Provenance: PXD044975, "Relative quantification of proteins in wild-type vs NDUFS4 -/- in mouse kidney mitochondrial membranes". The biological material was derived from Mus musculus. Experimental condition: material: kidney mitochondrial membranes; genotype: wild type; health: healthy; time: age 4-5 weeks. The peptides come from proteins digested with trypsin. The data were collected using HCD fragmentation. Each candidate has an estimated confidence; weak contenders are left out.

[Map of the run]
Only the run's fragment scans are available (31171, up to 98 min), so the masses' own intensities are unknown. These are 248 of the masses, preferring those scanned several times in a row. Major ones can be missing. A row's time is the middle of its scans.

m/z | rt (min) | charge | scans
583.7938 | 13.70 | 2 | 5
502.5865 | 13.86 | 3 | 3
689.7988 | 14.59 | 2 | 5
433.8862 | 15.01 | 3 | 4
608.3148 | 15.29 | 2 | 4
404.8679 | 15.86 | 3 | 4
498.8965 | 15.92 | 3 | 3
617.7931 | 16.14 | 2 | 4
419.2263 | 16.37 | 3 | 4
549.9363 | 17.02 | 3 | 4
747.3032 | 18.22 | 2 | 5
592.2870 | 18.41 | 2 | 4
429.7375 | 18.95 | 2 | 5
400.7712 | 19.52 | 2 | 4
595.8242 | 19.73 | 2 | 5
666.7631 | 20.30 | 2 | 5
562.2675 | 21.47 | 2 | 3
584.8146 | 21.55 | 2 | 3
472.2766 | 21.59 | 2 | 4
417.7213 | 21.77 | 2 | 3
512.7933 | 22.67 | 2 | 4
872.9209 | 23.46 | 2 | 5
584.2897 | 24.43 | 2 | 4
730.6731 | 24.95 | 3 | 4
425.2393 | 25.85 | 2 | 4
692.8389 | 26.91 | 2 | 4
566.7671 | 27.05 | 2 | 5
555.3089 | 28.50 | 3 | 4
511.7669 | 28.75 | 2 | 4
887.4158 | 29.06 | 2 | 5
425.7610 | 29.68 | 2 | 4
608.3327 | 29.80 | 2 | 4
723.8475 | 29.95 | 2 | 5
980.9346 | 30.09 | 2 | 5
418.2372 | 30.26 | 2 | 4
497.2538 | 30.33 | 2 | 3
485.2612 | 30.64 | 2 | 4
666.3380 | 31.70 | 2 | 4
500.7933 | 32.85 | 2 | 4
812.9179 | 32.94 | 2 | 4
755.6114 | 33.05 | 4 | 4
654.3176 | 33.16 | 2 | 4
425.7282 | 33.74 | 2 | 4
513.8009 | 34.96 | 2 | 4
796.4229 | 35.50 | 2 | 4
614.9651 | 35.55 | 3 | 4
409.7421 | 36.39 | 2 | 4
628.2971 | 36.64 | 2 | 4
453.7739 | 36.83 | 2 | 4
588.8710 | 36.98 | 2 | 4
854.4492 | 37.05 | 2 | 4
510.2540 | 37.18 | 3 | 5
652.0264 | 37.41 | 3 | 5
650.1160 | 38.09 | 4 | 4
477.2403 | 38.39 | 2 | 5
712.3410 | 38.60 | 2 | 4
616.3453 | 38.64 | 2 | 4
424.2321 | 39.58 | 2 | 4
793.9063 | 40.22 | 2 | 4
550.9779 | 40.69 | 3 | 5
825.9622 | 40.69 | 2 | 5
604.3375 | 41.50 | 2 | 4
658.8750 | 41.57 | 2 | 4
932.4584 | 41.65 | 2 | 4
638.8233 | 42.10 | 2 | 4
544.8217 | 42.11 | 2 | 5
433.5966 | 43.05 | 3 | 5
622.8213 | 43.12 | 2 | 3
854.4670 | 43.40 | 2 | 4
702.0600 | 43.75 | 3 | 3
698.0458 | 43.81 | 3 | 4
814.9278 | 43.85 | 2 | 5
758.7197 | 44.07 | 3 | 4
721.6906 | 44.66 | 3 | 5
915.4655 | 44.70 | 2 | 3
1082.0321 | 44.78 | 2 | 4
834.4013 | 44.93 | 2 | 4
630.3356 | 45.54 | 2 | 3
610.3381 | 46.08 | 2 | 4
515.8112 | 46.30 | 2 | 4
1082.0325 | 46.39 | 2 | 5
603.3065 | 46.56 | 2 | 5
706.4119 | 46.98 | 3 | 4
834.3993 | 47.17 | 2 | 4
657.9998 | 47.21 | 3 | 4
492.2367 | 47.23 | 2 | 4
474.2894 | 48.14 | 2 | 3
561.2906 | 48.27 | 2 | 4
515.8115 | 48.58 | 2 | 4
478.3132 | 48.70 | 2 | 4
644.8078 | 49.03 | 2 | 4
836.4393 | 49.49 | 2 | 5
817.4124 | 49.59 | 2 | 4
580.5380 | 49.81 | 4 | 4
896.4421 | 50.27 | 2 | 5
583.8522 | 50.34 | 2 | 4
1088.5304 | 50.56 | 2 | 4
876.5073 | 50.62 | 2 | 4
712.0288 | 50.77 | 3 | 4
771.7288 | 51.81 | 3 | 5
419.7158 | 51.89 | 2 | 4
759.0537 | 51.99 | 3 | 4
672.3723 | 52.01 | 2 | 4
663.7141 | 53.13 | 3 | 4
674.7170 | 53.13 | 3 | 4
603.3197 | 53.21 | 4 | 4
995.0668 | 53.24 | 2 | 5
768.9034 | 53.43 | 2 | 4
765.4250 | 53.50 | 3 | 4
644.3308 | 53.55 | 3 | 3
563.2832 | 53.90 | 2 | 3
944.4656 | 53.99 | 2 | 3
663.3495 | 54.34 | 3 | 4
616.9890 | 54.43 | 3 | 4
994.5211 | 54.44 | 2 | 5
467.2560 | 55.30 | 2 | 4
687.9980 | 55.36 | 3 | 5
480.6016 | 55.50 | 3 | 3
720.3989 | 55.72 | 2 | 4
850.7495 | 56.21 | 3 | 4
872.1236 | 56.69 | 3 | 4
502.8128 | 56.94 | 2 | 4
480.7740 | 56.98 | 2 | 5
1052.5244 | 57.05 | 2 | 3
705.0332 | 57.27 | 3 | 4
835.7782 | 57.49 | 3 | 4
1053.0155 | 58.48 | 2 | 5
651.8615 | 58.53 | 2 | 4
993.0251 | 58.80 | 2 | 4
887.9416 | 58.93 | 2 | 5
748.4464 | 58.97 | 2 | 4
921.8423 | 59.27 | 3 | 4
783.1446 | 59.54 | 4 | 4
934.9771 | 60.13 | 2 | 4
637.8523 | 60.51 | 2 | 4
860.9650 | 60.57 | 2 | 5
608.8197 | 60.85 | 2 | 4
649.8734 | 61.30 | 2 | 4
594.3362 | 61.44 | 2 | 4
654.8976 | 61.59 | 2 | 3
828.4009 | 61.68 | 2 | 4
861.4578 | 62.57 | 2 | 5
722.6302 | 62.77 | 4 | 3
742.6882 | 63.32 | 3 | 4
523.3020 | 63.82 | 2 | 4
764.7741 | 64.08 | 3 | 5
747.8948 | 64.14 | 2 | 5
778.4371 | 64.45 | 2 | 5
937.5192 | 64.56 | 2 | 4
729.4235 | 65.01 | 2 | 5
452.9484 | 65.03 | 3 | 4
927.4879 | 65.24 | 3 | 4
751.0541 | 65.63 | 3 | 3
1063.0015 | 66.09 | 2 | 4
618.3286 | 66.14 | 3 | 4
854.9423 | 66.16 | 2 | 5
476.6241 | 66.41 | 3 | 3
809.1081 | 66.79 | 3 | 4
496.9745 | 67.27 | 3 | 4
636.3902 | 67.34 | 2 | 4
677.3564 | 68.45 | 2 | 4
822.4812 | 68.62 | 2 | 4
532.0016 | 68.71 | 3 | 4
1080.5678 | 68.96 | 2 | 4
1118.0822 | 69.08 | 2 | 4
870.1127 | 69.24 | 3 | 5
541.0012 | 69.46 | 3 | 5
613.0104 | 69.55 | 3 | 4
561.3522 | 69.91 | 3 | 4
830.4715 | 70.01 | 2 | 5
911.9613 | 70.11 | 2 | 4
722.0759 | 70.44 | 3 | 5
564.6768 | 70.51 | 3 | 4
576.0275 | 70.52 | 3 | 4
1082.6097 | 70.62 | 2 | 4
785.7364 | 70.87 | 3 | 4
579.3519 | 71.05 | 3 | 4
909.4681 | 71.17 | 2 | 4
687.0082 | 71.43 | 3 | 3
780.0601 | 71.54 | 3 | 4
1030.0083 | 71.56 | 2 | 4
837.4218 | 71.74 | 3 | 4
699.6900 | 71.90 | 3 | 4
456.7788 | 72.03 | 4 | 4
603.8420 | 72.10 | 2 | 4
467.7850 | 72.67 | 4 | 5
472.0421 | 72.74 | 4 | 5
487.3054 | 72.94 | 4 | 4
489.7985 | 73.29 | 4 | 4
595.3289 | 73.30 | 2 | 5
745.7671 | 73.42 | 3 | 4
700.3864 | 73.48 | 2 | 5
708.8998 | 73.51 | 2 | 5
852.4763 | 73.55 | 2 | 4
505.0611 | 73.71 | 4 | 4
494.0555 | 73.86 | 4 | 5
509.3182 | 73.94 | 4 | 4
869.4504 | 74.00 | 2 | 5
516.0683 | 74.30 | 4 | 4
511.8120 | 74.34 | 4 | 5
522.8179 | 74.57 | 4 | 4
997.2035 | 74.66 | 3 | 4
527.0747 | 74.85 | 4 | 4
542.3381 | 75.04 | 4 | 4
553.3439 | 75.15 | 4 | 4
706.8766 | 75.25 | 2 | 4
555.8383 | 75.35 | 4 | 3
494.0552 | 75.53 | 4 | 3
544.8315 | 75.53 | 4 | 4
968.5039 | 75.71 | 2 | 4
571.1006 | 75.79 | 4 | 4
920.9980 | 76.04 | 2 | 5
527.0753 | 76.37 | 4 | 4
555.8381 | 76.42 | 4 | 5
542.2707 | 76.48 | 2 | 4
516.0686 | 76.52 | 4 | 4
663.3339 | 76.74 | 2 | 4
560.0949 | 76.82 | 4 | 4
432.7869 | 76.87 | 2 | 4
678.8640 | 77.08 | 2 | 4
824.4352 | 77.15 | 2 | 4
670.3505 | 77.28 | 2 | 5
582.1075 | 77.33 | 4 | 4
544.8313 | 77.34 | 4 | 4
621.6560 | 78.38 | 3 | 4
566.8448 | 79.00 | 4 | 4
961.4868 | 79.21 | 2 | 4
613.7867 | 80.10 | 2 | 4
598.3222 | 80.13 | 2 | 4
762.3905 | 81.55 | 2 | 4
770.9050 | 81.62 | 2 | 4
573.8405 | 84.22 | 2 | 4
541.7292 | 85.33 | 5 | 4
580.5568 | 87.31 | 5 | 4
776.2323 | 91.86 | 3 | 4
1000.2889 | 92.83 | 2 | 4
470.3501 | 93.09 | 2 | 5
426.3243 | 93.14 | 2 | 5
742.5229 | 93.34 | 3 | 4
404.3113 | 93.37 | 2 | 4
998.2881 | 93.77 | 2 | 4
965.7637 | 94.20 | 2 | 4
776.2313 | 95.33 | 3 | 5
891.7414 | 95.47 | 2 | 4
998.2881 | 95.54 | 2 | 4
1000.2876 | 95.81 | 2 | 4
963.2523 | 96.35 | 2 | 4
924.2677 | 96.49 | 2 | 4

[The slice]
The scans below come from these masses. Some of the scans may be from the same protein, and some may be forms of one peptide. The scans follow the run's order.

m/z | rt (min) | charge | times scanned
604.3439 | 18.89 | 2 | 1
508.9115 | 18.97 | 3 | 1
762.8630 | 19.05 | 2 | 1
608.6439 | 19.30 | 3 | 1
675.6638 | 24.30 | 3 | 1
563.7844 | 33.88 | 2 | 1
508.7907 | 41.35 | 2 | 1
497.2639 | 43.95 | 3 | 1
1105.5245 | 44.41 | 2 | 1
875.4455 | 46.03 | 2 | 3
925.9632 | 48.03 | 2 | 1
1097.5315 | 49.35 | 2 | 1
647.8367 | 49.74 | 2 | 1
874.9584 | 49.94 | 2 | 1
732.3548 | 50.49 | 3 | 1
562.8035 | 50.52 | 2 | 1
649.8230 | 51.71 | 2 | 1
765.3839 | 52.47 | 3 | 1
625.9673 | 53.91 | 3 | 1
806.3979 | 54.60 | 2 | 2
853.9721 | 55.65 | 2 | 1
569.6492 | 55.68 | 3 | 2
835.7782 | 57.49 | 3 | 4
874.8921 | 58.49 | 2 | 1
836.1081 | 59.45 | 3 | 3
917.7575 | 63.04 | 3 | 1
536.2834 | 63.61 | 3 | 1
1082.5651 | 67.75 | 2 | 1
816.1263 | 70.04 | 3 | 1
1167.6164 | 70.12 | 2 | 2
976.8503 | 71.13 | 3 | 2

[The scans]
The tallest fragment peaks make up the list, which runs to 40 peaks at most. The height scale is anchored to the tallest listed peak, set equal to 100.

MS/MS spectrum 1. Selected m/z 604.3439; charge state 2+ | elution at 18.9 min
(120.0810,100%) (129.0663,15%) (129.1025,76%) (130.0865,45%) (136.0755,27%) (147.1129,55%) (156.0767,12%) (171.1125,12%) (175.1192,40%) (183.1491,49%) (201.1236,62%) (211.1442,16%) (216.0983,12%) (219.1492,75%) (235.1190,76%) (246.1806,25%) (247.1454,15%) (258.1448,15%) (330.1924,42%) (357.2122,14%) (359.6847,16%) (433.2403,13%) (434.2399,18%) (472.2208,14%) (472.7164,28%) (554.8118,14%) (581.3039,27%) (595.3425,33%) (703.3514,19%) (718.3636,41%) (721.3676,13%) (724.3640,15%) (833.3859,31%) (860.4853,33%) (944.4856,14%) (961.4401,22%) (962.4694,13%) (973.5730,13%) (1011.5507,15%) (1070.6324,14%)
Call: HPLSASQIQVK
How sure: almost certain
From: Spectrin alpha chain, non-erythrocytic 1 (Sptan1, P16546)
Assignments:
b2: 235.1190
y1-H2O: 129.1025
y1: 147.1129
y1-NH3: 130.0865
b3-H2O: 330.1924
y8: 860.4853
prec-H2O^2: 595.3425
y2: 246.1806
b7-H2O: 703.3514
b9-H2O: 944.4856
y10: 1070.6324
y3-NH3: 357.2122
b7: 721.3676
y9: 973.5730

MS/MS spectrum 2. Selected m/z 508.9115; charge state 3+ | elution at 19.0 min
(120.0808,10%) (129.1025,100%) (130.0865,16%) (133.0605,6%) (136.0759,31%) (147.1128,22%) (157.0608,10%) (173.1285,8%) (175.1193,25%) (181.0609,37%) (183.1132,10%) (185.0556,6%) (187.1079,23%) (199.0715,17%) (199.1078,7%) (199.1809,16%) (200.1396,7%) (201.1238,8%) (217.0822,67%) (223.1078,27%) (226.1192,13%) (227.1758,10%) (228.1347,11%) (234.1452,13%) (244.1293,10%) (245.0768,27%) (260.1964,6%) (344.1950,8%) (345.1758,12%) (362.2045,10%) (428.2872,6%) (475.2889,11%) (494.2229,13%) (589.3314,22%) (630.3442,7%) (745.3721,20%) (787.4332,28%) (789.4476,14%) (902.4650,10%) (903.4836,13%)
Call: DESYKDPTNIQSK
How sure: almost certain
From: Spectrin alpha chain, non-erythrocytic 1 (Sptan1, P16546)
Assignments:
y1-H2O: 129.1025
a2: 217.0822
imm(Y): 136.0759
y7: 787.4332
b2: 245.0768
y5: 589.3314
y1: 147.1128
y1-NH3: 130.0865
y2: 234.1452
internal SYKD: 494.2229
y3-NH3: 345.1758
y4: 475.2889
y3: 362.2045
y8: 902.4650
y3-H2O: 344.1950

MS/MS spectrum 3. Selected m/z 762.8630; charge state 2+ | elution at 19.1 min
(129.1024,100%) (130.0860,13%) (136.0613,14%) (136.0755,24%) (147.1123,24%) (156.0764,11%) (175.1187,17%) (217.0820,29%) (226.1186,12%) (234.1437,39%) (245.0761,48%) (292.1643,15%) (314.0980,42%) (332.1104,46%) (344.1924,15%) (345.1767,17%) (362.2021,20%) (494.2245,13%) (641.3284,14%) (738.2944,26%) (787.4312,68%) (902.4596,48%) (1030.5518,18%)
The same neutral mass as scan 2, in a different charge state and at about the same time. Shared peaks include scan 2's b2, y1, y2, y3, y7 and y8.
Call: DESYKDPTNIQSK
How sure: almost certain
From: Spectrin alpha chain, non-erythrocytic 1 (Sptan1, P16546)
Assignments:
y1-H2O: 129.1024
y7: 787.4312
b2: 245.0761
y8: 902.4596
b3: 332.1104
b3-H2O: 314.0980
y2: 234.1437
a2: 217.0820
b6: 738.2944
imm(Y): 136.0755
y1: 147.1123
y3: 362.2021
y9: 1030.5518
y3-NH3: 345.1767
y3-H2O: 344.1924
internal YK: 292.1643
internal PTNIQS: 641.3284
y1-NH3: 130.0860
internal SYKD: 494.2245

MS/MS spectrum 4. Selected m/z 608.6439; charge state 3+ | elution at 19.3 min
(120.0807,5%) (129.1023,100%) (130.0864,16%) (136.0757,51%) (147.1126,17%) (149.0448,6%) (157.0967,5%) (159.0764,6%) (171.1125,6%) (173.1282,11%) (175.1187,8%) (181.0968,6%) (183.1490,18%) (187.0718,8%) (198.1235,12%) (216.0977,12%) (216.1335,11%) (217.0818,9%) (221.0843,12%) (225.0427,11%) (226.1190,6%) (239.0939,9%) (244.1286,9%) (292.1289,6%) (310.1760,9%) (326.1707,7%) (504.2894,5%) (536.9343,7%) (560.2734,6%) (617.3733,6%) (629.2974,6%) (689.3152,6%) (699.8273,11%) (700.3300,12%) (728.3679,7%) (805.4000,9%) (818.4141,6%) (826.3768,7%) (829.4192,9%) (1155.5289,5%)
Call: KSPLN[Deamidated]KTEVHESYYK
How sure: highly likely
From: Peroxisomal acyl-coenzyme A oxidase 1 (Acox1, Q9R0H0)
Assignments:
y1-H2O: 129.1023
imm(Y): 136.0757
y1: 147.1126
y1-NH3: 130.0864
y11^2+i: 700.3300
b2-H2O: 198.1235
y11^2: 699.8273
b2: 216.1335
y2: 310.1760
y6: 826.3768
y13^3: 536.9343
internal PLN[Deamidated]: 326.1707
y5: 689.3152
y4: 560.2734
b3^2: 157.0967
y9: 1155.5289

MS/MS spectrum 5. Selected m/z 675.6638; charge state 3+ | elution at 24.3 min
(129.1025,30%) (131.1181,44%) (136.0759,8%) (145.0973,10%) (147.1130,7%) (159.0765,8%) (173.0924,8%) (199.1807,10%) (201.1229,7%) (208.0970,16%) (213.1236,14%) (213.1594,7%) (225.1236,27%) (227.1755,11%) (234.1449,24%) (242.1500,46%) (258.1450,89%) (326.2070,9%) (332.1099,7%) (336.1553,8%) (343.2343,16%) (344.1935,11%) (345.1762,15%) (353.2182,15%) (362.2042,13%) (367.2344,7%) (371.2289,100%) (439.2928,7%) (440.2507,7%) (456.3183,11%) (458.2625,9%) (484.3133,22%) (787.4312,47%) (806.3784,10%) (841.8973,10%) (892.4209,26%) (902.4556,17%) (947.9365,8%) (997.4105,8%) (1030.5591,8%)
Against scan 2, the neutral mass is about 500.26 Da heavier. Shared peaks include that scan's y1, y2, y3, y7 and y8.
Call: LQTASDESYKDPTNIQSK
How sure: almost certain
From: Spectrin alpha chain, non-erythrocytic 1 (Sptan1, P16546)
Assignments:
y7: 787.4312
b2: 242.1500
y1-H2O: 129.1025
b2-NH3: 225.1236
y16^2: 892.4209
y2: 234.1449
y8: 902.4556
y3-NH3: 345.1762
y3: 362.2042
y3-H2O: 344.1935
y14^2: 806.3784
y15^2: 841.8973
y4-NH3: 458.2625
y3-NH3^2: 173.0924
y9: 1030.5591
imm(Y): 136.0759
y17-NH3^2: 947.9365
y1: 147.1130
internal SDE: 332.1099

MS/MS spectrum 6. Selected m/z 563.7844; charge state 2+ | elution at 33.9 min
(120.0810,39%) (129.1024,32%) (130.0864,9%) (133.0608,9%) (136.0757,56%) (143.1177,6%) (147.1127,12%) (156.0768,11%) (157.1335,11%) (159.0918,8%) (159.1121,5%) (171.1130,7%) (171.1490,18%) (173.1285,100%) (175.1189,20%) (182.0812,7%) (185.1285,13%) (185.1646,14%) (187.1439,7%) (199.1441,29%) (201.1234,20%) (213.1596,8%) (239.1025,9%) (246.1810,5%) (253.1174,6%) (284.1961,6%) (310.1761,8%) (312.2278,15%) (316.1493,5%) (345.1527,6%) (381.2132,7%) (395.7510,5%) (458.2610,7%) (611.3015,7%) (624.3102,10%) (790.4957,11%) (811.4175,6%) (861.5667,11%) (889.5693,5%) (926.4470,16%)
Call: SLDSLTEAYK
How sure: almost certain
From: Peroxisomal acyl-coenzyme A oxidase 1 (Acox1, Q9R0H0)
Assignments:
a2: 173.1285
imm(Y): 136.0757
y1-H2O: 129.1024
b2: 201.1234
y8: 926.4470
y1: 147.1127
y1-NH3: 130.0864
y2: 310.1761
y3: 381.2132
y5: 611.3015
y7: 811.4175
b3: 316.1493

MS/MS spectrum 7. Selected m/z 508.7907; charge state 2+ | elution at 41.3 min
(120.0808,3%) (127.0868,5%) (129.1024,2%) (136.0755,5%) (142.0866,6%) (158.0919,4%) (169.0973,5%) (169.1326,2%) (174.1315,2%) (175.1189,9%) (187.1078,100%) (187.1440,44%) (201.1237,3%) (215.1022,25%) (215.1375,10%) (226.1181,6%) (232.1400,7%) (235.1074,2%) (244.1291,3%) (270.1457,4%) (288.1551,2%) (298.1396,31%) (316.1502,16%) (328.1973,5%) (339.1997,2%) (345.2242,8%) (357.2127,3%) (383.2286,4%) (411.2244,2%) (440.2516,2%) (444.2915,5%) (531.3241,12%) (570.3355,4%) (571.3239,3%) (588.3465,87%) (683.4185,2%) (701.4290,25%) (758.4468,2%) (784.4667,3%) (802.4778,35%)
Call: DVTLGSVLGR
How sure: almost certain
From: Peroxisomal acyl-coenzyme A oxidase 1 (Acox1, Q9R0H0)
Assignments:
a2: 187.1078
y6: 588.3465
internal TL-CO: 187.1440
y8: 802.4778
b3-H2O: 298.1396
y7: 701.4290
b2: 215.1022
b3: 316.1502
y5: 531.3241
internal TL: 215.1375
y1: 175.1189
y3: 345.2242
y2: 232.1400
internal GSV-H2O: 226.1181
y3-NH3: 328.1973
y4: 444.2915
y1-NH3: 158.0919
y6-H2O: 570.3355
internal GSV: 244.1291
y6-NH3: 571.3239
internal VT: 201.1237
y8-H2O: 784.4667
internal LGSV: 357.2127
y7-H2O: 683.4185
a3: 288.1551
b4-H2O: 411.2244

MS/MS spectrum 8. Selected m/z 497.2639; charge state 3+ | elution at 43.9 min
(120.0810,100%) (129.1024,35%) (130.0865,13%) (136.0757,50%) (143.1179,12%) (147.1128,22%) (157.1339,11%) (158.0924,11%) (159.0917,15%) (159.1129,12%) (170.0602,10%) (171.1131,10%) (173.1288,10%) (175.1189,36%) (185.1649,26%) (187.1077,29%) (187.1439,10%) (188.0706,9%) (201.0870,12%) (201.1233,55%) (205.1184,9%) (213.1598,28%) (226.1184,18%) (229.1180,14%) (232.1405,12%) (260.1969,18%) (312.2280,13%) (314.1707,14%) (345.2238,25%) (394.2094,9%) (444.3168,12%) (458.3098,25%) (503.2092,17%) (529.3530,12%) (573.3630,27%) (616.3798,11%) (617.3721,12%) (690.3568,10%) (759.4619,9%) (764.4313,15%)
Call: DKGDSLDSVEALIK
How sure: almost certain
From: Spectrin alpha chain, non-erythrocytic 1 (Sptan1, P16546)
Assignments:
y1-H2O: 129.1024
y5: 573.3630
y1: 147.1128
y2: 260.1969
b2-H2O: 226.1184
b5: 503.2092
y1-NH3: 130.0865
y4: 444.3168
y3^2: 187.1439
y7: 759.4619

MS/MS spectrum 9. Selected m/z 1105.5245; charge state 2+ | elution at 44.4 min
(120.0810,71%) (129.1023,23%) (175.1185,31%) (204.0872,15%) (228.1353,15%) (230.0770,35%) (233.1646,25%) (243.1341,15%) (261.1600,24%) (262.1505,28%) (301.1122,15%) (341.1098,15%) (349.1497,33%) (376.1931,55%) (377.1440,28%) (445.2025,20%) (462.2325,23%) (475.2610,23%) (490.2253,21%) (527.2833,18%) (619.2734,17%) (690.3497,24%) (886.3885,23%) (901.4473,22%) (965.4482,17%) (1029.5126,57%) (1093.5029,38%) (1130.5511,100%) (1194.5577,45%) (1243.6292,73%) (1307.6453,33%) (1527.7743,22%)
Call: GGDFLEGNIITGAQM[Oxidation]SQVNSR
How sure: almost certain
From: Peroxisomal acyl-coenzyme A oxidase 1 (Acox1, Q9R0H0)
Assignments:
y11-CH4SO: 1130.5511
y12-CH4SO: 1243.6292
imm(F): 120.0810
y3: 376.1931
y11: 1194.5577
y10: 1093.5029
b3: 230.0770
a4: 349.1497
y12: 1307.6453
y1: 175.1185
b4: 377.1440
y2: 262.1505
internal FL-CO: 233.1646
internal FL: 261.1600
y6: 690.3497
y4: 475.2610
a5: 462.2325
b9-NH3: 886.3885
y15-CH4SO: 1527.7743
y8-CH4SO: 901.4473
b5: 490.2253
y8: 965.4482
b6: 619.2734
internal EGN: 301.1122
internal NI: 228.1353
internal LE: 243.1341

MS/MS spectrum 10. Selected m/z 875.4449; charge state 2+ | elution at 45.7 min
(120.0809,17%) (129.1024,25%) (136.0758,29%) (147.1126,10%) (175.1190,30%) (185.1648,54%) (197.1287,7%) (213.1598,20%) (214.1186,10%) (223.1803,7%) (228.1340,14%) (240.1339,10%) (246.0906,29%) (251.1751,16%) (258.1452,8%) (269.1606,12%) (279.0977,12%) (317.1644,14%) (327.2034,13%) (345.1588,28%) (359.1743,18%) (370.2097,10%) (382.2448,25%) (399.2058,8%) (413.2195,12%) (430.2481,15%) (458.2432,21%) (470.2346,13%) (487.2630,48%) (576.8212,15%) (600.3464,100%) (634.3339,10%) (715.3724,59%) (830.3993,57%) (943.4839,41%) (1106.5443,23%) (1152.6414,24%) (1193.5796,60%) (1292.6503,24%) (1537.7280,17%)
Call: LVGGMVSYLN[Deamidated]DLPSQR
How sure: almost certain
From: Peroxisomal acyl-coenzyme A oxidase 1 (Acox1, Q9R0H0)
Assignments:
y5: 600.3464
y10: 1193.5796
y6: 715.3724
y7: 830.3993
a2: 185.1648
y4: 487.2630
y8: 943.4839
y1: 175.1190
internal GGM: 246.0906
imm(Y): 136.0758
internal VGGM: 345.1588
y11: 1292.6503
y9: 1106.5443
b5: 458.2432
b2: 213.1598
y14: 1537.7280
a5: 430.2481
y4-NH3: 470.2346
b4: 327.2034
internal VGG: 214.1186

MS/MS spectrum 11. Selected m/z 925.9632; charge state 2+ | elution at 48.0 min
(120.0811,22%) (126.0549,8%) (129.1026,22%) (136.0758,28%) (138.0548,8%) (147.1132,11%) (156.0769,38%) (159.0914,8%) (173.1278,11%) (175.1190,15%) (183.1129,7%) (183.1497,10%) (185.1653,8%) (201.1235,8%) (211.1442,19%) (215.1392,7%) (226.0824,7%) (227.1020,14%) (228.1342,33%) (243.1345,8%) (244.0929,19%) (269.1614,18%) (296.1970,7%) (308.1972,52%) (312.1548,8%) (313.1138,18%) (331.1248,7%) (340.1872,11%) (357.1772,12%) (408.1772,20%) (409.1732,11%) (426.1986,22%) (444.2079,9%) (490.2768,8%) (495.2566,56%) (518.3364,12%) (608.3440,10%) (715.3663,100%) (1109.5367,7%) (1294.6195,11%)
Call: INESIGQGDLSELPELH
How sure: almost certain
From: Peroxisomal acyl-coenzyme A oxidase 1 (Acox1, Q9R0H0)
Assignments:
y4: 495.2566
y1: 156.0769
b2: 228.1342
b4-H2O: 426.1986
y2: 269.1614
internal NES-H2O: 313.1138
b3: 357.1772
internal ELP: 340.1872
y12: 1294.6195
y5: 608.3440
b4: 444.2079
internal NES: 331.1248

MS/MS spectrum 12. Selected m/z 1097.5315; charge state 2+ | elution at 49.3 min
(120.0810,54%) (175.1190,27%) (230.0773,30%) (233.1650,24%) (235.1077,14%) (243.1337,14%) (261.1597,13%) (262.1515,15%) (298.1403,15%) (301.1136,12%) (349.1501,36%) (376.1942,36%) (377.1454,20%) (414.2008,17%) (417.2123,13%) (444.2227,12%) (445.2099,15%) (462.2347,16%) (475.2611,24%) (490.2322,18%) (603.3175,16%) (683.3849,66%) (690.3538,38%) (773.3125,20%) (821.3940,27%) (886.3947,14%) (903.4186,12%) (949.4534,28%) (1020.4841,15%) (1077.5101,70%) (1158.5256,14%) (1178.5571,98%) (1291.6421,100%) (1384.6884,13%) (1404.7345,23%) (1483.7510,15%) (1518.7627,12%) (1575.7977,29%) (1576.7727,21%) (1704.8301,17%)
Relative to scan 9, this peptide measures about 15.99 Da lighter. Shared peaks include scan 9's b3, b4, b5, y1, y2, y3, y4 and y6. Shifted by that mass: scan 9's y8 to 949.4534, y10 to 1077.5101, y11 to 1178.5571, y12 to 1291.6421.
Call: GGDFLEGNIITGAQMSQVNSR
How sure: almost certain
From: Peroxisomal acyl-coenzyme A oxidase 1 (Acox1, Q9R0H0)
Assignments:
y12: 1291.6421
y11: 1178.5571
y10: 1077.5101
imm(F): 120.0810
y6: 690.3538
y3: 376.1942
a4: 349.1501
b3: 230.0773
y15: 1575.7977
y8: 949.4534
y7: 821.3940
y1: 175.1190
internal FL-CO: 233.1650
y4: 475.2611
y13: 1404.7345
b4: 377.1454
b8-NH3: 773.3125
b5: 490.2322
y16: 1704.8301
internal LEGN: 414.2008
a5: 462.2347
y5: 603.3175
y2: 262.1515
y9: 1020.4841
b9-NH3: 886.3947
internal LE: 243.1337
internal FL: 261.1597
b9: 903.4186
internal EGN: 301.1136
y14: 1518.7627

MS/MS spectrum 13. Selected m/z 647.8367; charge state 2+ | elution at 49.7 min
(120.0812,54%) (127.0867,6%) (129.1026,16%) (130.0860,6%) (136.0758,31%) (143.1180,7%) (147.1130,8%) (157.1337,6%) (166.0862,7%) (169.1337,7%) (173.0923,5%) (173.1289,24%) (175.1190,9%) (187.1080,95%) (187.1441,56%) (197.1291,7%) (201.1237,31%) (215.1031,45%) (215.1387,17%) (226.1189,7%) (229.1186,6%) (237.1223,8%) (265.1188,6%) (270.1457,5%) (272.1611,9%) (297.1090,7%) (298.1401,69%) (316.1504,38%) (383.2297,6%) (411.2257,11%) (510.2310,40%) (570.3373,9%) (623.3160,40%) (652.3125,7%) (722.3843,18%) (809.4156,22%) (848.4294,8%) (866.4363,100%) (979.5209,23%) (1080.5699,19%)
Relative to scan 7, the neutral mass is about 278.09 Da heavier. Recurring here: scan 7's b2 and b3. Shifted by that mass: that scan's y2 to 510.2310 (y4 here), y3 to 623.3160 (y5 here), y4 to 722.3843 (y6 here), y5 to 809.4156 (y7 here), y6 to 866.4363 (y8 here).
Call: DVTLGSVLGRYD
How sure: almost certain
From: Peroxisomal acyl-coenzyme A oxidase 1 (Acox1, Q9R0H0)
Assignments:
y8: 866.4363
a2: 187.1080
b3-H2O: 298.1401
internal TL-CO: 187.1441
b2: 215.1031
y4: 510.2310
y5: 623.3160
b3: 316.1504
internal VT: 201.1237
imm(Y): 136.0758
internal VT-CO: 173.1289
y9: 979.5209
y7: 809.4156
y10: 1080.5699
y6: 722.3843
internal TL: 215.1387
b4-H2O: 411.2257
internal TLG: 272.1611
y8-H2O: 848.4294
y2: 297.1090
internal TL-H2O: 197.1291

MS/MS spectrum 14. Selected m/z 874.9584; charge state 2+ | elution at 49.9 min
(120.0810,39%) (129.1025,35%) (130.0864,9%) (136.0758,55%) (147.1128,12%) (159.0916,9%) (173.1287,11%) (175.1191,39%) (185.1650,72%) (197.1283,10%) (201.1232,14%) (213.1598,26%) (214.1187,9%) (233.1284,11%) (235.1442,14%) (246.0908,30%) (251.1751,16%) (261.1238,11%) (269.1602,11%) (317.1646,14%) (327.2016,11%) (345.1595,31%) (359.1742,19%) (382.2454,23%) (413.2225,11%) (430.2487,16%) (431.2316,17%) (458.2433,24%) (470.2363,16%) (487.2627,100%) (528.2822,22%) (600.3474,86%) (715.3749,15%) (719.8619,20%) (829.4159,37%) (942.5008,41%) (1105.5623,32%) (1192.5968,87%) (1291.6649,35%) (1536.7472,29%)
Relative to scan 10, this peptide measures about 0.97 Da lighter. Recurring here: scan 10's b2, b4, b5, y1, y4, y5 and y6. Moved by the same mass: that scan's y7 to 829.4159, y8 to 942.5008, y9 to 1105.5623, y10 to 1192.5968, y11 to 1291.6649.
Call: LVGGMVSYLNDLPSQR
How sure: highly likely
From: Peroxisomal acyl-coenzyme A oxidase 1 (Acox1, Q9R0H0)
Assignments:
y4: 487.2627
y10: 1192.5968
y5: 600.3474
a2: 185.1650
imm(Y): 136.0758
y8: 942.5008
y1: 175.1191
y7: 829.4159
y11: 1291.6649
y9: 1105.5623
internal VGGM: 345.1595
internal GGM: 246.0908
y14: 1536.7472
b2: 213.1598
b5: 458.2433
y4-NH3: 470.2363
a5: 430.2487
y6: 715.3749
b4: 327.2016
internal VGG: 214.1187

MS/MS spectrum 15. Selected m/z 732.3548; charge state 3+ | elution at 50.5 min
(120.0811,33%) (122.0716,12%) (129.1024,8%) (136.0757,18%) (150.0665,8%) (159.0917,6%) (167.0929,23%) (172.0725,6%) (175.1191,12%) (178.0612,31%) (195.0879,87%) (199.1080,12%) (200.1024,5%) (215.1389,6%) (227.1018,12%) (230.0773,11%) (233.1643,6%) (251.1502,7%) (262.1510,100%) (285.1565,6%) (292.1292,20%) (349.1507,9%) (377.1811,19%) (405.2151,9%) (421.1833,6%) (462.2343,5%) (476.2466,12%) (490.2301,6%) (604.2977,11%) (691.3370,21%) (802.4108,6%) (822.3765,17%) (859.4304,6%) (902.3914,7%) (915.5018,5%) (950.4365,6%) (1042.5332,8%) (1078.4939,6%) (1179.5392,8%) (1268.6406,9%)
Relative to scan 12, this peptide measures about 0.99 Da heavier. Shared peaks include that scan's b3, b5, y1 and y2. Shifted by that mass: scan 12's y3 to 377.1811, y4 to 476.2466, y6 to 691.3370, y7 to 822.3765, y8 to 950.4365.
Call: GGDFLEGNIITGAQMSQVN[Deamidated]SR
How sure: almost certain
From: Peroxisomal acyl-coenzyme A oxidase 1 (Acox1, Q9R0H0)
Assignments:
y2: 262.1510
imm(F): 120.0811
y6: 691.3370
y3: 377.1811
y7: 822.3765
y1: 175.1191
y4: 476.2466
b3: 230.0773
y11: 1179.5392
y10: 1078.4939
internal GNI: 285.1565
internal GN: 172.0725
b5: 490.2301
y8: 950.4365
internal IT: 215.1389
internal AQ: 200.1024
a5: 462.2343

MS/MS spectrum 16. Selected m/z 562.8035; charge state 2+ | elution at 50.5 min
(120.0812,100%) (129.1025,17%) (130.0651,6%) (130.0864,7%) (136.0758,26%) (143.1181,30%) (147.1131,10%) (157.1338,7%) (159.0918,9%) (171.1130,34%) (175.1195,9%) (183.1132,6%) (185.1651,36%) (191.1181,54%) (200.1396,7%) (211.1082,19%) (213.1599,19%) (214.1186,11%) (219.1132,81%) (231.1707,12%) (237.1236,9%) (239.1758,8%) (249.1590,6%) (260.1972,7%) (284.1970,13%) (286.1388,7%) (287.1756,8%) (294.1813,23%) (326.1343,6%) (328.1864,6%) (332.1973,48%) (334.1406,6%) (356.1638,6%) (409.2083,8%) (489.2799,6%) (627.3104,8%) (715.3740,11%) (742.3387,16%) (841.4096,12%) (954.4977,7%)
Call: VALVDAFDFK
How sure: almost certain
From: Peroxisomal acyl-coenzyme A oxidase 1 (Acox1, Q9R0H0)
Assignments:
imm(F): 120.0812
b2: 171.1130
a2: 143.1181
y2: 294.1813
y1-H2O: 129.1025
y6: 742.3387
b3: 284.1970
y7: 841.4096
y1: 147.1131
y3: 409.2083
y5: 627.3104
internal VDA: 286.1388
y1-NH3: 130.0864
y8: 954.4977
internal DAF: 334.1406
internal LVD: 328.1864

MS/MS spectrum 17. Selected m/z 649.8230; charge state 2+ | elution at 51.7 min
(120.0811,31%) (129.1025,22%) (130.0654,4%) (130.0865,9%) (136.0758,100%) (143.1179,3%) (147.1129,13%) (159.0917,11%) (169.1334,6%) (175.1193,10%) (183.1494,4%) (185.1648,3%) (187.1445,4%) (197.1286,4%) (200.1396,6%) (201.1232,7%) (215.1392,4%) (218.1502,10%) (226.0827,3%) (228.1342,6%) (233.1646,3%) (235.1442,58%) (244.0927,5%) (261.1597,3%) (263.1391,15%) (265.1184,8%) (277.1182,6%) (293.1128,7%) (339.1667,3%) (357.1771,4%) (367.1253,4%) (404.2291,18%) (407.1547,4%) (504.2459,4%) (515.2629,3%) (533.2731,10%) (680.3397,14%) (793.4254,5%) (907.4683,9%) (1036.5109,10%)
Call: VYENLFEWAK
How sure: almost certain
From: Peroxisomal acyl-coenzyme A oxidase 1 (Acox1, Q9R0H0)
Assignments:
imm(Y): 136.0758
a2: 235.1442
imm(F): 120.0811
y1-H2O: 129.1025
y3: 404.2291
b2: 263.1391
y5: 680.3397
y1: 147.1129
imm(W): 159.0917
y8: 1036.5109
y2: 218.1502
y4: 533.2731
y1-NH3: 130.0865
y7: 907.4683
internal YE-CO: 265.1184
internal YE: 293.1128
y2-NH3: 201.1232
y2-H2O: 200.1396
internal FE: 277.1182
internal NL: 228.1342
y6: 793.4254
internal EN: 244.0927
internal ENL: 357.1771
internal YEN: 407.1547
internal ENLF: 504.2459
internal LF-CO: 233.1646
internal EN-H2O: 226.0827
internal LF: 261.1597
internal ENL-H2O: 339.1667
y4-H2O: 515.2629

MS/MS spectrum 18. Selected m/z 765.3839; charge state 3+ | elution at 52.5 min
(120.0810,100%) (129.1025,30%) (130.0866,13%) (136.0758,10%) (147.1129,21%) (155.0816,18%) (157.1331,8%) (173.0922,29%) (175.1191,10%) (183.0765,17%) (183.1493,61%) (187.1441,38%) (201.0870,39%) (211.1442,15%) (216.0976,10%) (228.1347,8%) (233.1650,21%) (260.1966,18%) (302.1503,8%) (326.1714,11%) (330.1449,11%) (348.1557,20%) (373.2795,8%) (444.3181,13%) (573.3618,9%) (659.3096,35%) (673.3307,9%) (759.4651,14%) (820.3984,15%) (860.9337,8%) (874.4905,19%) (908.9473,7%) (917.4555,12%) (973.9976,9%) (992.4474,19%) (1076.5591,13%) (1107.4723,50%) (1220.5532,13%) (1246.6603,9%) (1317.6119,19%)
Against scan 8, the neutral mass is about 804.36 Da heavier. Shared peaks include scan 8's y1, y2, y3^2, y4, y5 and y7.
Call: EAFLNTEDKGDSLDSVEALIK
How sure: almost certain
From: Spectrin alpha chain, non-erythrocytic 1 (Sptan1, P16546)
Assignments:
imm(F): 120.0810
b2: 201.0870
y3^2: 187.1441
b6-NH3: 659.3096
y1-H2O: 129.1025
a2: 173.0922
y1: 147.1129
b3: 348.1557
y8: 874.4905
y2: 260.1966
b2-H2O: 183.0765
y7: 759.4651
y4: 444.3181
b11: 1220.5532
y1-NH3: 130.0866
y17^2: 917.4555
b3-H2O: 330.1449
internal NT: 216.0976
y12: 1246.6603
y5: 573.3618
y18^2: 973.9976
internal LN: 228.1347
y3: 373.2795
y17-NH3^2: 908.9473
Apparently also in the isolation window: TIPIDGDFFSYTR [z=2] - y1 175.1191, y5 673.3307, y6 820.3984, y8 992.4474, y9 1107.4723, y11 1317.6119

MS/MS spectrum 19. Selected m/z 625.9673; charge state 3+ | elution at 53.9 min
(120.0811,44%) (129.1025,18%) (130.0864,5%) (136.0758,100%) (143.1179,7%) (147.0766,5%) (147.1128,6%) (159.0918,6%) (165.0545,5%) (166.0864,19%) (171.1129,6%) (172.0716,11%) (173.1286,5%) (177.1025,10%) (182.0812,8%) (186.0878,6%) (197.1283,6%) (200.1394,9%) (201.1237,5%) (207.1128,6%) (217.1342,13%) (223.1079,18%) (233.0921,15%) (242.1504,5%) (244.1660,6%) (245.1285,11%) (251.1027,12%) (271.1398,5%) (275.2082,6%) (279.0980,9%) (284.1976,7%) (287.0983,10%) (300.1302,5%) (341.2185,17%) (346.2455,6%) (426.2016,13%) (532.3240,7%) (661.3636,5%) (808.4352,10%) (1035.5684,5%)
Call: YDGNVYENLFEWAKK
How sure: almost certain
From: Peroxisomal acyl-coenzyme A oxidase 1 (Acox1, Q9R0H0)
Assignments:
imm(Y): 136.0758
imm(F): 120.0811
y1-H2O: 129.1025
a2: 251.1027
internal GN: 172.0716
y6: 808.4352
internal DGN: 287.0983
b2: 279.0980
internal AK: 200.1394
y4: 532.3240
imm(W): 159.0918
y1: 147.1128
y2: 275.2082
y3: 346.2455
y8: 1035.5684
y1-NH3: 130.0864
internal GNV: 271.1398
y5: 661.3636

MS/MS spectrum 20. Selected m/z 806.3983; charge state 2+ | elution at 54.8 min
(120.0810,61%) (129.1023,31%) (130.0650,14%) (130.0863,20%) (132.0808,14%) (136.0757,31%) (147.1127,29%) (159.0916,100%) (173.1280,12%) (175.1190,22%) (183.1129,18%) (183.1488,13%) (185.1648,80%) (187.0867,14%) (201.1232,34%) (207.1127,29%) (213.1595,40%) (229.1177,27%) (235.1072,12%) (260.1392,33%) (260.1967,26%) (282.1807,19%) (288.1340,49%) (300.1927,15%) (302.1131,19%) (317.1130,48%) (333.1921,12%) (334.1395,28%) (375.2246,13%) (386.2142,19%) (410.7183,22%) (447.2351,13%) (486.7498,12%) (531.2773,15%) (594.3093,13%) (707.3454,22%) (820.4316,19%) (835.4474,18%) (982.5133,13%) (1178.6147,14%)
Call: LDENSAFLQFNWK
How sure: highly likely
From: Spectrin alpha chain, non-erythrocytic 1 (Sptan1, P16546)
Assignments:
imm(W): 159.0916
imm(F): 120.0810
a2: 201.1232
y1-H2O: 129.1023
y1: 147.1127
b2: 229.1177
y1-NH3: 130.0863
y6: 835.4474
y7: 982.5133
y4: 594.3093
y3: 447.2351
y2: 333.1921

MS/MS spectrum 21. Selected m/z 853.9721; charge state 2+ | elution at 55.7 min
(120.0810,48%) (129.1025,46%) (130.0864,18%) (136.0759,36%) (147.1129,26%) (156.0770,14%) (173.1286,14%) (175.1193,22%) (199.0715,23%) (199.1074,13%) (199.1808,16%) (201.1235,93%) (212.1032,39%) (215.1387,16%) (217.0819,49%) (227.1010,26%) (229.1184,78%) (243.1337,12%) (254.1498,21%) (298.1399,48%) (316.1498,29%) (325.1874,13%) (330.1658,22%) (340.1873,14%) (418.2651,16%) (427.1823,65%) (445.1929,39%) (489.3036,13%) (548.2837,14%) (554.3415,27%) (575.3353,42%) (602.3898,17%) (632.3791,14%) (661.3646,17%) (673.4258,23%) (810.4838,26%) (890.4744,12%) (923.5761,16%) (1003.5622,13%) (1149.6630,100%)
Call: DLSELPELHALTAGLK
How sure: almost certain
From: Peroxisomal acyl-coenzyme A oxidase 1 (Acox1, Q9R0H0)
Assignments:
y11: 1149.6630
a2: 201.1235
b2: 229.1184
b4-H2O: 427.1823
internal SE: 217.0819
b3-H2O: 298.1399
y1-H2O: 129.1025
y11^2: 575.3353
b4: 445.1929
b3: 316.1498
y1: 147.1129
y8: 810.4838
internal PE: 227.1010
y7: 673.4258
internal SE-H2O: 199.0715
internal LSE: 330.1658
y1-NH3: 130.0864
y6: 602.3898
internal PELHAL: 661.3646
y9: 923.5761
internal LT: 215.1387
internal PELHA: 548.2837
internal ELP: 340.1873
y5: 489.3036
internal PE-CO: 199.1074
internal EL: 243.1337

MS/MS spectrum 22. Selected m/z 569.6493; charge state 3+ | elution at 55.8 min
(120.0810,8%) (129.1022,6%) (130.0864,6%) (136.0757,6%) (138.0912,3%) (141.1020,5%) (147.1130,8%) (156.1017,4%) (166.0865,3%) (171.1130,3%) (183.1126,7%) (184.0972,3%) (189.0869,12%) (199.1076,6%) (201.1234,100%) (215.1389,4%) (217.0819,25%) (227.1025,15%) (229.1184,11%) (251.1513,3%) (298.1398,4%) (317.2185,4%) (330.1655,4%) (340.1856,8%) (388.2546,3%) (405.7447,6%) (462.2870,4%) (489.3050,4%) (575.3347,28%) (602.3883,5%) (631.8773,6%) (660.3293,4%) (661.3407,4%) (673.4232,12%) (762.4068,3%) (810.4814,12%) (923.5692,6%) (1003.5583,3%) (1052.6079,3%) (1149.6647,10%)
The same neutral mass as scan 21, at another charge and at about the same time. Shared peaks include that scan's y1, y5, y6, y7, y8, y9, y11 and y11^2.
Call: DLSELPELHALTAGLK
How sure: almost certain
From: Peroxisomal acyl-coenzyme A oxidase 1 (Acox1, Q9R0H0)
Assignments:
a2: 201.1234
y11^2: 575.3347
internal SE: 217.0819
internal PE: 227.1025
y8: 810.4814
y7: 673.4232
internal SE-CO: 189.0869
b2: 229.1184
y11: 1149.6647
y1: 147.1130
internal ELP: 340.1856
y12^2: 631.8773
internal PE-CO: 199.1076
y9: 923.5692
y1-H2O: 129.1022
y8^2: 405.7447
y1-NH3: 130.0864
y6: 602.3883
y9^2: 462.2870
y5: 489.3050
b3-H2O: 298.1398
internal LSE: 330.1655
y3: 317.2185
internal LT: 215.1389
y10: 1052.6079
internal GL: 171.1130
y4: 388.2546
internal LH: 251.1513

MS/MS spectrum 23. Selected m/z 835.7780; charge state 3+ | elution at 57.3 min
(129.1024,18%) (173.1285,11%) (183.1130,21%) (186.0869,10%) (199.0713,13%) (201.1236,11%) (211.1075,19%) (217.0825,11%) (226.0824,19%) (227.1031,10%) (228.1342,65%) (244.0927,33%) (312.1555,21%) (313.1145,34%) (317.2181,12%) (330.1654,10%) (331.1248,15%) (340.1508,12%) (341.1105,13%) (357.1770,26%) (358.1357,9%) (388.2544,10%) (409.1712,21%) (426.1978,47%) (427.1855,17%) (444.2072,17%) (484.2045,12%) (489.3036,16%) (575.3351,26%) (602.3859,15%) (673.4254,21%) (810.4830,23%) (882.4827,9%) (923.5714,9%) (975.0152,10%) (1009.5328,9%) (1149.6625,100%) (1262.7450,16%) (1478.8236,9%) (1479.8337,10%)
Relative to scan 11, this peptide measures about 654.40 Da heavier. Shared peaks include that scan's b2, b3 and b4. Moved by the same mass: scan 11's y1 to 810.4830 (y8 here), y2 to 923.5714 (y9 here), y4 to 1149.6625 (y11 here), y5 to 1262.7450 (y12 here).
Call: INESIGQGDLSELPELHALTAGLK
How sure: almost certain
From: Peroxisomal acyl-coenzyme A oxidase 1 (Acox1, Q9R0H0)
Assignments:
y11: 1149.6625
b2: 228.1342
b4-H2O: 426.1978
internal NES-H2O: 313.1145
internal NE: 244.0927
y11^2: 575.3351
b3: 357.1770
y8: 810.4830
y7: 673.4254
internal SI-H2O: 183.1130
internal ESI-H2O: 312.1555
b2-NH3: 211.1075
internal NE-H2O: 226.0824
y1-H2O: 129.1024
b4: 444.2072
b4-NH3: 427.1855
y5: 489.3036
y12: 1262.7450
internal NES: 331.1248
y6: 602.3859
internal ES-H2O: 199.0713
y3: 317.2181
b3-NH3: 340.1508
internal ES: 217.0825
internal SI: 201.1236
internal SI-CO: 173.1285
y4: 388.2544
y19^2: 975.0152
y14+i: 1479.8337
internal PE: 227.1031
internal ESI: 330.1654
internal GQ: 186.0869
y17^2: 882.4827
y9: 923.5714
y14: 1478.8236
internal GQGD: 358.1357

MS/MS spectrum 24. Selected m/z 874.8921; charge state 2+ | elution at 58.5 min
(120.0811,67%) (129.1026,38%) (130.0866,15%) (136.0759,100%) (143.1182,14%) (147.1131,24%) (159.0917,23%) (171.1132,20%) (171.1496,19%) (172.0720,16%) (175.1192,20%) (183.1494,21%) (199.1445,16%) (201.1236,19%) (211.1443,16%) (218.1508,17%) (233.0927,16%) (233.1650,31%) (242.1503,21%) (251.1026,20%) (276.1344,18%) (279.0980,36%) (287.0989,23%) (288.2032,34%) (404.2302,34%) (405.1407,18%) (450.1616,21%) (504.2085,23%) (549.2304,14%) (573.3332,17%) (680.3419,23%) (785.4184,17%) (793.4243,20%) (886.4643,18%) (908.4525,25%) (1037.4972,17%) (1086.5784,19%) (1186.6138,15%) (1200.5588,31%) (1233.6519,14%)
Against scan 19, the neutral mass is about 127.11 Da lighter. Recurring here: that scan's b2 and y1. Shifted by that mass: that scan's y8 to 908.4525 (y7 here).
Call: YDGNVYEN[Deamidated]LFEWAK
How sure: almost certain
From: Peroxisomal acyl-coenzyme A oxidase 1 (Acox1, Q9R0H0)
Assignments:
imm(Y): 136.0759
imm(F): 120.0811
y1-H2O: 129.1026
b2: 279.0980
y3: 404.2302
y9: 1200.5588
y7: 908.4525
y1: 147.1131
internal DGN: 287.0989
imm(W): 159.0917
y5: 680.3419
b4: 450.1616
a2: 251.1026
y6: 793.4243
y2-NH3: 201.1236
y8: 1037.4972
y2: 218.1508
internal GN: 172.0720
y1-NH3: 130.0866
b5: 549.2304

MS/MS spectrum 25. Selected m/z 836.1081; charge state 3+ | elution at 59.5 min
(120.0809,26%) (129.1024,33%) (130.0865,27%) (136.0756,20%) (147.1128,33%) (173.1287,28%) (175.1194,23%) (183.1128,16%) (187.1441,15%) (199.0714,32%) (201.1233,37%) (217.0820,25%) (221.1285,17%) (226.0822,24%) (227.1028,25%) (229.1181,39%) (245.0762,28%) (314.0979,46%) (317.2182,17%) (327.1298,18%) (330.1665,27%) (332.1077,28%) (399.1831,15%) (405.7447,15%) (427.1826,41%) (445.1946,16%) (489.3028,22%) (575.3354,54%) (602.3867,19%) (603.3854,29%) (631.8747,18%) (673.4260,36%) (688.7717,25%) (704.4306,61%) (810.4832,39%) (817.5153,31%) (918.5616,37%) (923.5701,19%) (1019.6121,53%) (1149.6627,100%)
Compared with scan 23, the neutral mass is about 0.99 Da heavier. The peaks in common include scan 23's y3, y5, y6, y7, y8, y9, y11 and y11^2. Moved by the same mass: that scan's b2 to 229.1181, b4 to 445.1946.
Call: IN[Deamidated]ESIGQGDLSELPELHALTAGLK
How sure: highly likely
From: Peroxisomal acyl-coenzyme A oxidase 1 (Acox1, Q9R0H0)
Assignments:
y11: 1149.6627
y11^2: 575.3354
internal N[Deamidated]ES-H2O: 314.0979
b4-H2O: 427.1826
y8: 810.4832
b2: 229.1181
a2: 201.1233
y7: 673.4260
y1: 147.1128
y1-H2O: 129.1024
internal ES-H2O: 199.0714
internal N[Deamidated]E: 245.0762
internal N[Deamidated]ES: 332.1077
y1-NH3: 130.0865
a3: 330.1665
internal PE: 227.1028
internal ES: 217.0820
y5: 489.3028
y6: 602.3867
y9: 923.5701
y12^2: 631.8747
y3: 317.2182
b4: 445.1946
y8^2: 405.7447

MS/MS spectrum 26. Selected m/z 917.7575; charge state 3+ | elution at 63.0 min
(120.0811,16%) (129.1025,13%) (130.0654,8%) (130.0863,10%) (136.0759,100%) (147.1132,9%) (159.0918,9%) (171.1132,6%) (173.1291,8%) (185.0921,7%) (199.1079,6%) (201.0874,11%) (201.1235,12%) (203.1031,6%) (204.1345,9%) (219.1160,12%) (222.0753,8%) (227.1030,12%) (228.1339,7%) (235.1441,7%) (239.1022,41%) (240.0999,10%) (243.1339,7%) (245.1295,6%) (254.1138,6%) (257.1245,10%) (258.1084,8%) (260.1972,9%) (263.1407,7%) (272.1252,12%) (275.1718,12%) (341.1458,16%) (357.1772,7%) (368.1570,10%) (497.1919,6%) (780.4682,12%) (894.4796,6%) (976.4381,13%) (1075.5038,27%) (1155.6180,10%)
Call: VAEDLESEGLMAEEVQAVQQQEVYG
How sure: about even
From: Spectrin alpha chain, non-erythrocytic 1 (Sptan1, P16546), if the peptide is right
Assignments:
imm(Y): 136.0759
y2: 239.1022
internal EVQ: 357.1772
b2: 171.1132

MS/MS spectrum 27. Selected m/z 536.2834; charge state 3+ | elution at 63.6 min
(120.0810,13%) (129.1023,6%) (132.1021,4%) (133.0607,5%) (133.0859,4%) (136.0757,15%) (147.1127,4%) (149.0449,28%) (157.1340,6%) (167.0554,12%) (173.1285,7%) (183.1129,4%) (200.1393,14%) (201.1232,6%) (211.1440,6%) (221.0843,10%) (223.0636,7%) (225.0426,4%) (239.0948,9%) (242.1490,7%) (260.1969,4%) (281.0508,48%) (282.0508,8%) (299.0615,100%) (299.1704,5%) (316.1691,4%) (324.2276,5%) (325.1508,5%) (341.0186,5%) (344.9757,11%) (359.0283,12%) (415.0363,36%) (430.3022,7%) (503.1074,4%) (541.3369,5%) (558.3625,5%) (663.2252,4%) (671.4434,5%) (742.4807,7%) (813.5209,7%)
Call: EDYGDTLAAIQGLLK
How sure: highly likely
From: Spectrin alpha chain, non-erythrocytic 1 (Sptan1, P16546)
Assignments:
imm(Y): 136.0757
y4: 430.3022
y7: 742.4807
y8: 813.5209
y1-H2O: 129.1023
y5: 558.3625
y6: 671.4434
y5-NH3: 541.3369
y1: 147.1127
b6-H2O: 663.2252
y2: 260.1969

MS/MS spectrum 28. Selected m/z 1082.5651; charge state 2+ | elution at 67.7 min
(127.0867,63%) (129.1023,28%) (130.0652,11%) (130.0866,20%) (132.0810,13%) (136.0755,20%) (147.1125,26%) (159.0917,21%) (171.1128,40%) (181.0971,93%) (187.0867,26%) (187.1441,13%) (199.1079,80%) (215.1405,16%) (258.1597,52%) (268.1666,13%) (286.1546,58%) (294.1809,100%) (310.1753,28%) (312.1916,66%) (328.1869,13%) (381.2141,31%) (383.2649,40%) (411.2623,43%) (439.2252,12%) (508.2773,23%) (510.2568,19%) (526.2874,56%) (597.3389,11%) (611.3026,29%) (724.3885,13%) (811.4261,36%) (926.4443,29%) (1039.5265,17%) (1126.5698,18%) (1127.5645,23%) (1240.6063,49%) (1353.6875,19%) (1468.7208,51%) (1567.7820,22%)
Relative to scan 6, the neutral mass is about 1037.56 Da heavier. Recurring here: that scan's y1, y2, y3, y5 and y8. Moved by the same mass: that scan's b3 to 1353.6875 (b12 here).
Call: VWPTLVDINSLDSLTEAYK
How sure: almost certain
From: Peroxisomal acyl-coenzyme A oxidase 1 (Acox1, Q9R0H0)
Assignments:
internal PTL-H2O: 294.1809
internal PT-H2O: 181.0971
internal PT: 199.1079
internal PTL: 312.1916
b2: 286.1546
internal PTLVD: 526.2874
a2: 258.1597
y13: 1468.7208
y11: 1240.6063
internal PTLV: 411.2623
internal PT-CO: 171.1128
b7: 811.4261
y3: 381.2141
y8: 926.4443
y5: 611.3026
y2: 310.1753
y1-H2O: 129.1023
y1: 147.1125
y10+i: 1127.5645
y14: 1567.7820
imm(W): 159.0917
imm(Y): 136.0755
y1-NH3: 130.0866
y4: 510.2568
b12: 1353.6875
y10: 1126.5698
y9: 1039.5265
internal TL: 215.1405
internal LVD: 328.1869
y6: 724.3885
internal TL-CO: 187.1441
b5: 597.3389

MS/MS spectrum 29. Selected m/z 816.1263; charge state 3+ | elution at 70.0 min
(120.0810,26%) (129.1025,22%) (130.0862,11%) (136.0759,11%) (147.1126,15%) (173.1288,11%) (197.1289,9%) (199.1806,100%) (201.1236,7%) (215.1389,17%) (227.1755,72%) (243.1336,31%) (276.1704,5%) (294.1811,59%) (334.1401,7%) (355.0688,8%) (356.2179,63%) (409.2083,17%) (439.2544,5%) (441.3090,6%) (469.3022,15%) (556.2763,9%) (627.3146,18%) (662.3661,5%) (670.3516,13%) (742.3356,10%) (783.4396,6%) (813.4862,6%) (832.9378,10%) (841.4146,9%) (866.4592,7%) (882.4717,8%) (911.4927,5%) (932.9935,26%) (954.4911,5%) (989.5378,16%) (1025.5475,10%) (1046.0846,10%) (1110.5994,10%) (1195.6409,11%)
Relative to scan 16, this peptide measures about 1321.76 Da heavier. Shared peaks include that scan's y1, y2, y3, y5, y6, y7 and y8.
Call: ILELLTVTRPN[Deamidated]AVALVDAFDFK
How sure: highly likely
From: Peroxisomal acyl-coenzyme A oxidase 1 (Acox1, Q9R0H0)
Assignments:
a2: 199.1806
b2: 227.1755
b3: 356.2179
y2: 294.1811
internal LE: 243.1336
y17^2: 932.9935
imm(F): 120.0810
y1-H2O: 129.1025
y5: 627.3146
internal LT: 215.1389
y3: 409.2083
y18^2: 989.5378
b4: 469.3022
y1: 147.1126
y1-NH3: 130.0862
y11: 1195.6409
internal TV-CO: 173.1288
y20^2: 1110.5994
y15^2: 832.9378
y19^2: 1046.0846
y6: 742.3356
y4: 556.2763
y7: 841.4146
internal LT-H2O: 197.1289
y16^2: 882.4717
internal TV: 201.1236
internal DAF: 334.1401
a4: 441.3090
y2-H2O: 276.1704
y8: 954.4911

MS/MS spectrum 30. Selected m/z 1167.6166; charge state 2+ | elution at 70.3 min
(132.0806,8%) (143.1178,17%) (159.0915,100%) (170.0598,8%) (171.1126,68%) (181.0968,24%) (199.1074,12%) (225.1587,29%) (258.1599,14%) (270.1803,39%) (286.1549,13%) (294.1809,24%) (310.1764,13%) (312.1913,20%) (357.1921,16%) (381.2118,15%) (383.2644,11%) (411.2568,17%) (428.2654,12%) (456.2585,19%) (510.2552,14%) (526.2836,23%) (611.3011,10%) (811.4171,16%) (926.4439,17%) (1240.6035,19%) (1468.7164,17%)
Relative to scan 28, this peptide measures about 170.10 Da heavier. Recurring here: scan 28's y2, y3, y4, y5, y8, y11 and y13. Shifted by that mass: scan 28's b2 to 456.2585 (b4 here).
Call: VAVWPTLVDINSLDSLTEAYK
How sure: almost certain
From: Peroxisomal acyl-coenzyme A oxidase 1 (Acox1, Q9R0H0)
Assignments:
imm(W): 159.0915
b2: 171.1126
b3: 270.1803
internal PTL-H2O: 294.1809
internal PT-H2O: 181.0968
internal PTLVD: 526.2836
internal PTL: 312.1913
b4: 456.2585
y11: 1240.6035
internal PTLV: 411.2568
a2: 143.1178
y8: 926.4439
y13: 1468.7164
internal AVW: 357.1921
y7: 811.4171
y3: 381.2118
internal VW-CO: 258.1599
y4: 510.2552
y2: 310.1764
internal VW: 286.1549
internal PT: 199.1074
a4: 428.2654
y5: 611.3011

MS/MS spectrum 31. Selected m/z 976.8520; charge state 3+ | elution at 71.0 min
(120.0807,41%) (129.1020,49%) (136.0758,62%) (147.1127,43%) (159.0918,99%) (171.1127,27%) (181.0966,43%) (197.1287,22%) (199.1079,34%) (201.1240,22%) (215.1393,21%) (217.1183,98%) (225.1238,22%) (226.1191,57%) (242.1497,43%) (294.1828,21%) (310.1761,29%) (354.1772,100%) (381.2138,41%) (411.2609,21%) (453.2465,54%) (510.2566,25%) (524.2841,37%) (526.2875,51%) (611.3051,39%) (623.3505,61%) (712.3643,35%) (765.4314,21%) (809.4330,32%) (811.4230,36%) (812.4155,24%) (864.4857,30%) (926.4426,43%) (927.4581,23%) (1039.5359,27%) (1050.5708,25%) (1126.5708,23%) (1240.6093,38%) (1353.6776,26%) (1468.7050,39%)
Relative to scan 30, this peptide measures about 594.32 Da heavier. Recurring here: that scan's y2, y3, y4, y5, y7, y8, y11 and y13. Shifted by that mass: scan 30's b2 to 765.4314 (b7 here), b3 to 864.4857 (b8 here), b4 to 1050.5708 (b9 here).
Call: IQPQQVAVWPTLVDINSLDSLTEAYK
How sure: almost certain
From: Peroxisomal acyl-coenzyme A oxidase 1 (Acox1, Q9R0H0)
Assignments:
y6-NH3^2: 354.1772
imm(W): 159.0918
imm(Y): 136.0758
internal PQQVAV: 623.3505
internal QP: 226.1191
internal PQQV: 453.2465
internal PTLVD: 526.2875
y1-H2O: 129.1020
b2: 242.1497
internal PT-H2O: 181.0966
y1: 147.1127
y8: 926.4426
y3: 381.2138
y5: 611.3051
y13: 1468.7050
y11: 1240.6093
internal PQQVA: 524.2841
y7: 811.4230
internal PT: 199.1079
b8: 864.4857
y2: 310.1761
y9: 1039.5359
internal VA: 171.1127
y12: 1353.6776
y4: 510.2566
b9: 1050.5708
y10: 1126.5708
internal SL: 201.1240
b2-NH3: 225.1238
internal TL-H2O: 197.1287
internal TL: 215.1393
b7: 765.4314
internal PTLV: 411.2609

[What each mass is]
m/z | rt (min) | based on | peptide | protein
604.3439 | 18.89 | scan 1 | HPLSASQIQVK | Sptan1
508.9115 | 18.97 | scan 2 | DESYKDPTNIQSK | Sptan1
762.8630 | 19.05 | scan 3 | DESYKDPTNIQSK | Sptan1
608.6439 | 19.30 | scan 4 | KSPLN[Deamidated]KTEVHESYYK | Acox1
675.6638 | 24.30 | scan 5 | LQTASDESYKDPTNIQSK | Sptan1
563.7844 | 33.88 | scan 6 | SLDSLTEAYK | Acox1
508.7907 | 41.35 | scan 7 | DVTLGSVLGR | Acox1
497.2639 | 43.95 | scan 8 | DKGDSLDSVEALIK | Sptan1
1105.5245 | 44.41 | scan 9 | GGDFLEGNIITGAQM[Oxidation]SQVNSR | Acox1
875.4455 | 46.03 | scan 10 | LVGGMVSYLN[Deamidated]DLPSQR | Acox1
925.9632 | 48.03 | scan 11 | INESIGQGDLSELPELH | Acox1
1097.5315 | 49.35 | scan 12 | GGDFLEGNIITGAQMSQVNSR | Acox1
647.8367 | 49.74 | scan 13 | DVTLGSVLGRYD | Acox1
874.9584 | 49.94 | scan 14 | LVGGMVSYLNDLPSQR | Acox1
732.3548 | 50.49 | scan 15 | GGDFLEGNIITGAQMSQVN[Deamidated]SR | Acox1
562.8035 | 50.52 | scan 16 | VALVDAFDFK | Acox1
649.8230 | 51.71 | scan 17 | VYENLFEWAK | Acox1
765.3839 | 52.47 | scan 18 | EAFLNTEDKGDSLDSVEALIK | Sptan1
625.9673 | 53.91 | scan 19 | YDGNVYENLFEWAKK | Acox1
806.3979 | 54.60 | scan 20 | LDENSAFLQFNWK | Sptan1
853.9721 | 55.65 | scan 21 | DLSELPELHALTAGLK | Acox1
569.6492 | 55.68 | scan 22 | DLSELPELHALTAGLK | Acox1
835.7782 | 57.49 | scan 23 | INESIGQGDLSELPELHALTAGLK | Acox1
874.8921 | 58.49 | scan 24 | YDGNVYEN[Deamidated]LFEWAK | Acox1
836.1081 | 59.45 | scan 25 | IN[Deamidated]ESIGQGDLSELPELHALTAGLK | Acox1
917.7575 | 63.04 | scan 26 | VAEDLESEGLMAEEVQAVQQQEVYG (uncertain) | Sptan1, if the peptide is right
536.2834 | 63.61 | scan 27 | EDYGDTLAAIQGLLK | Sptan1
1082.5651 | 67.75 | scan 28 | VWPTLVDINSLDSLTEAYK | Acox1
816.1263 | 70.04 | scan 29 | ILELLTVTRPN[Deamidated]AVALVDAFDFK | Acox1
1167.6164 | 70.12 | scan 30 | VAVWPTLVDINSLDSLTEAYK | Acox1
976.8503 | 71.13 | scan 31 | IQPQQVAVWPTLVDINSLDSLTEAYK | Acox1

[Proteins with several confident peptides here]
- Scans 1, 2, 3, 5, 8, 18, 20 and 27: 7 peptides of Spectrin alpha chain, non-erythrocytic 1 (Sptan1, P16546). These scans cover residues 325-335, 1465-1485, 1571-1588, 1896-1910 and 1972-1984 of its 2472 residues. Scan 26 may belong here too.
- Scans 4, 6, 7, 9, 10, 11, 12, 13, 14, 15, 16, 17, 19, 21, 22, 23, 24, 25, 28, 29, 30 and 31: 17 peptides of Peroxisomal acyl-coenzyme A oxidase 1 (Acox1, Q9R0H0). These scans cover residues 355-378, 447-488 and 571-652 of its 661 residues.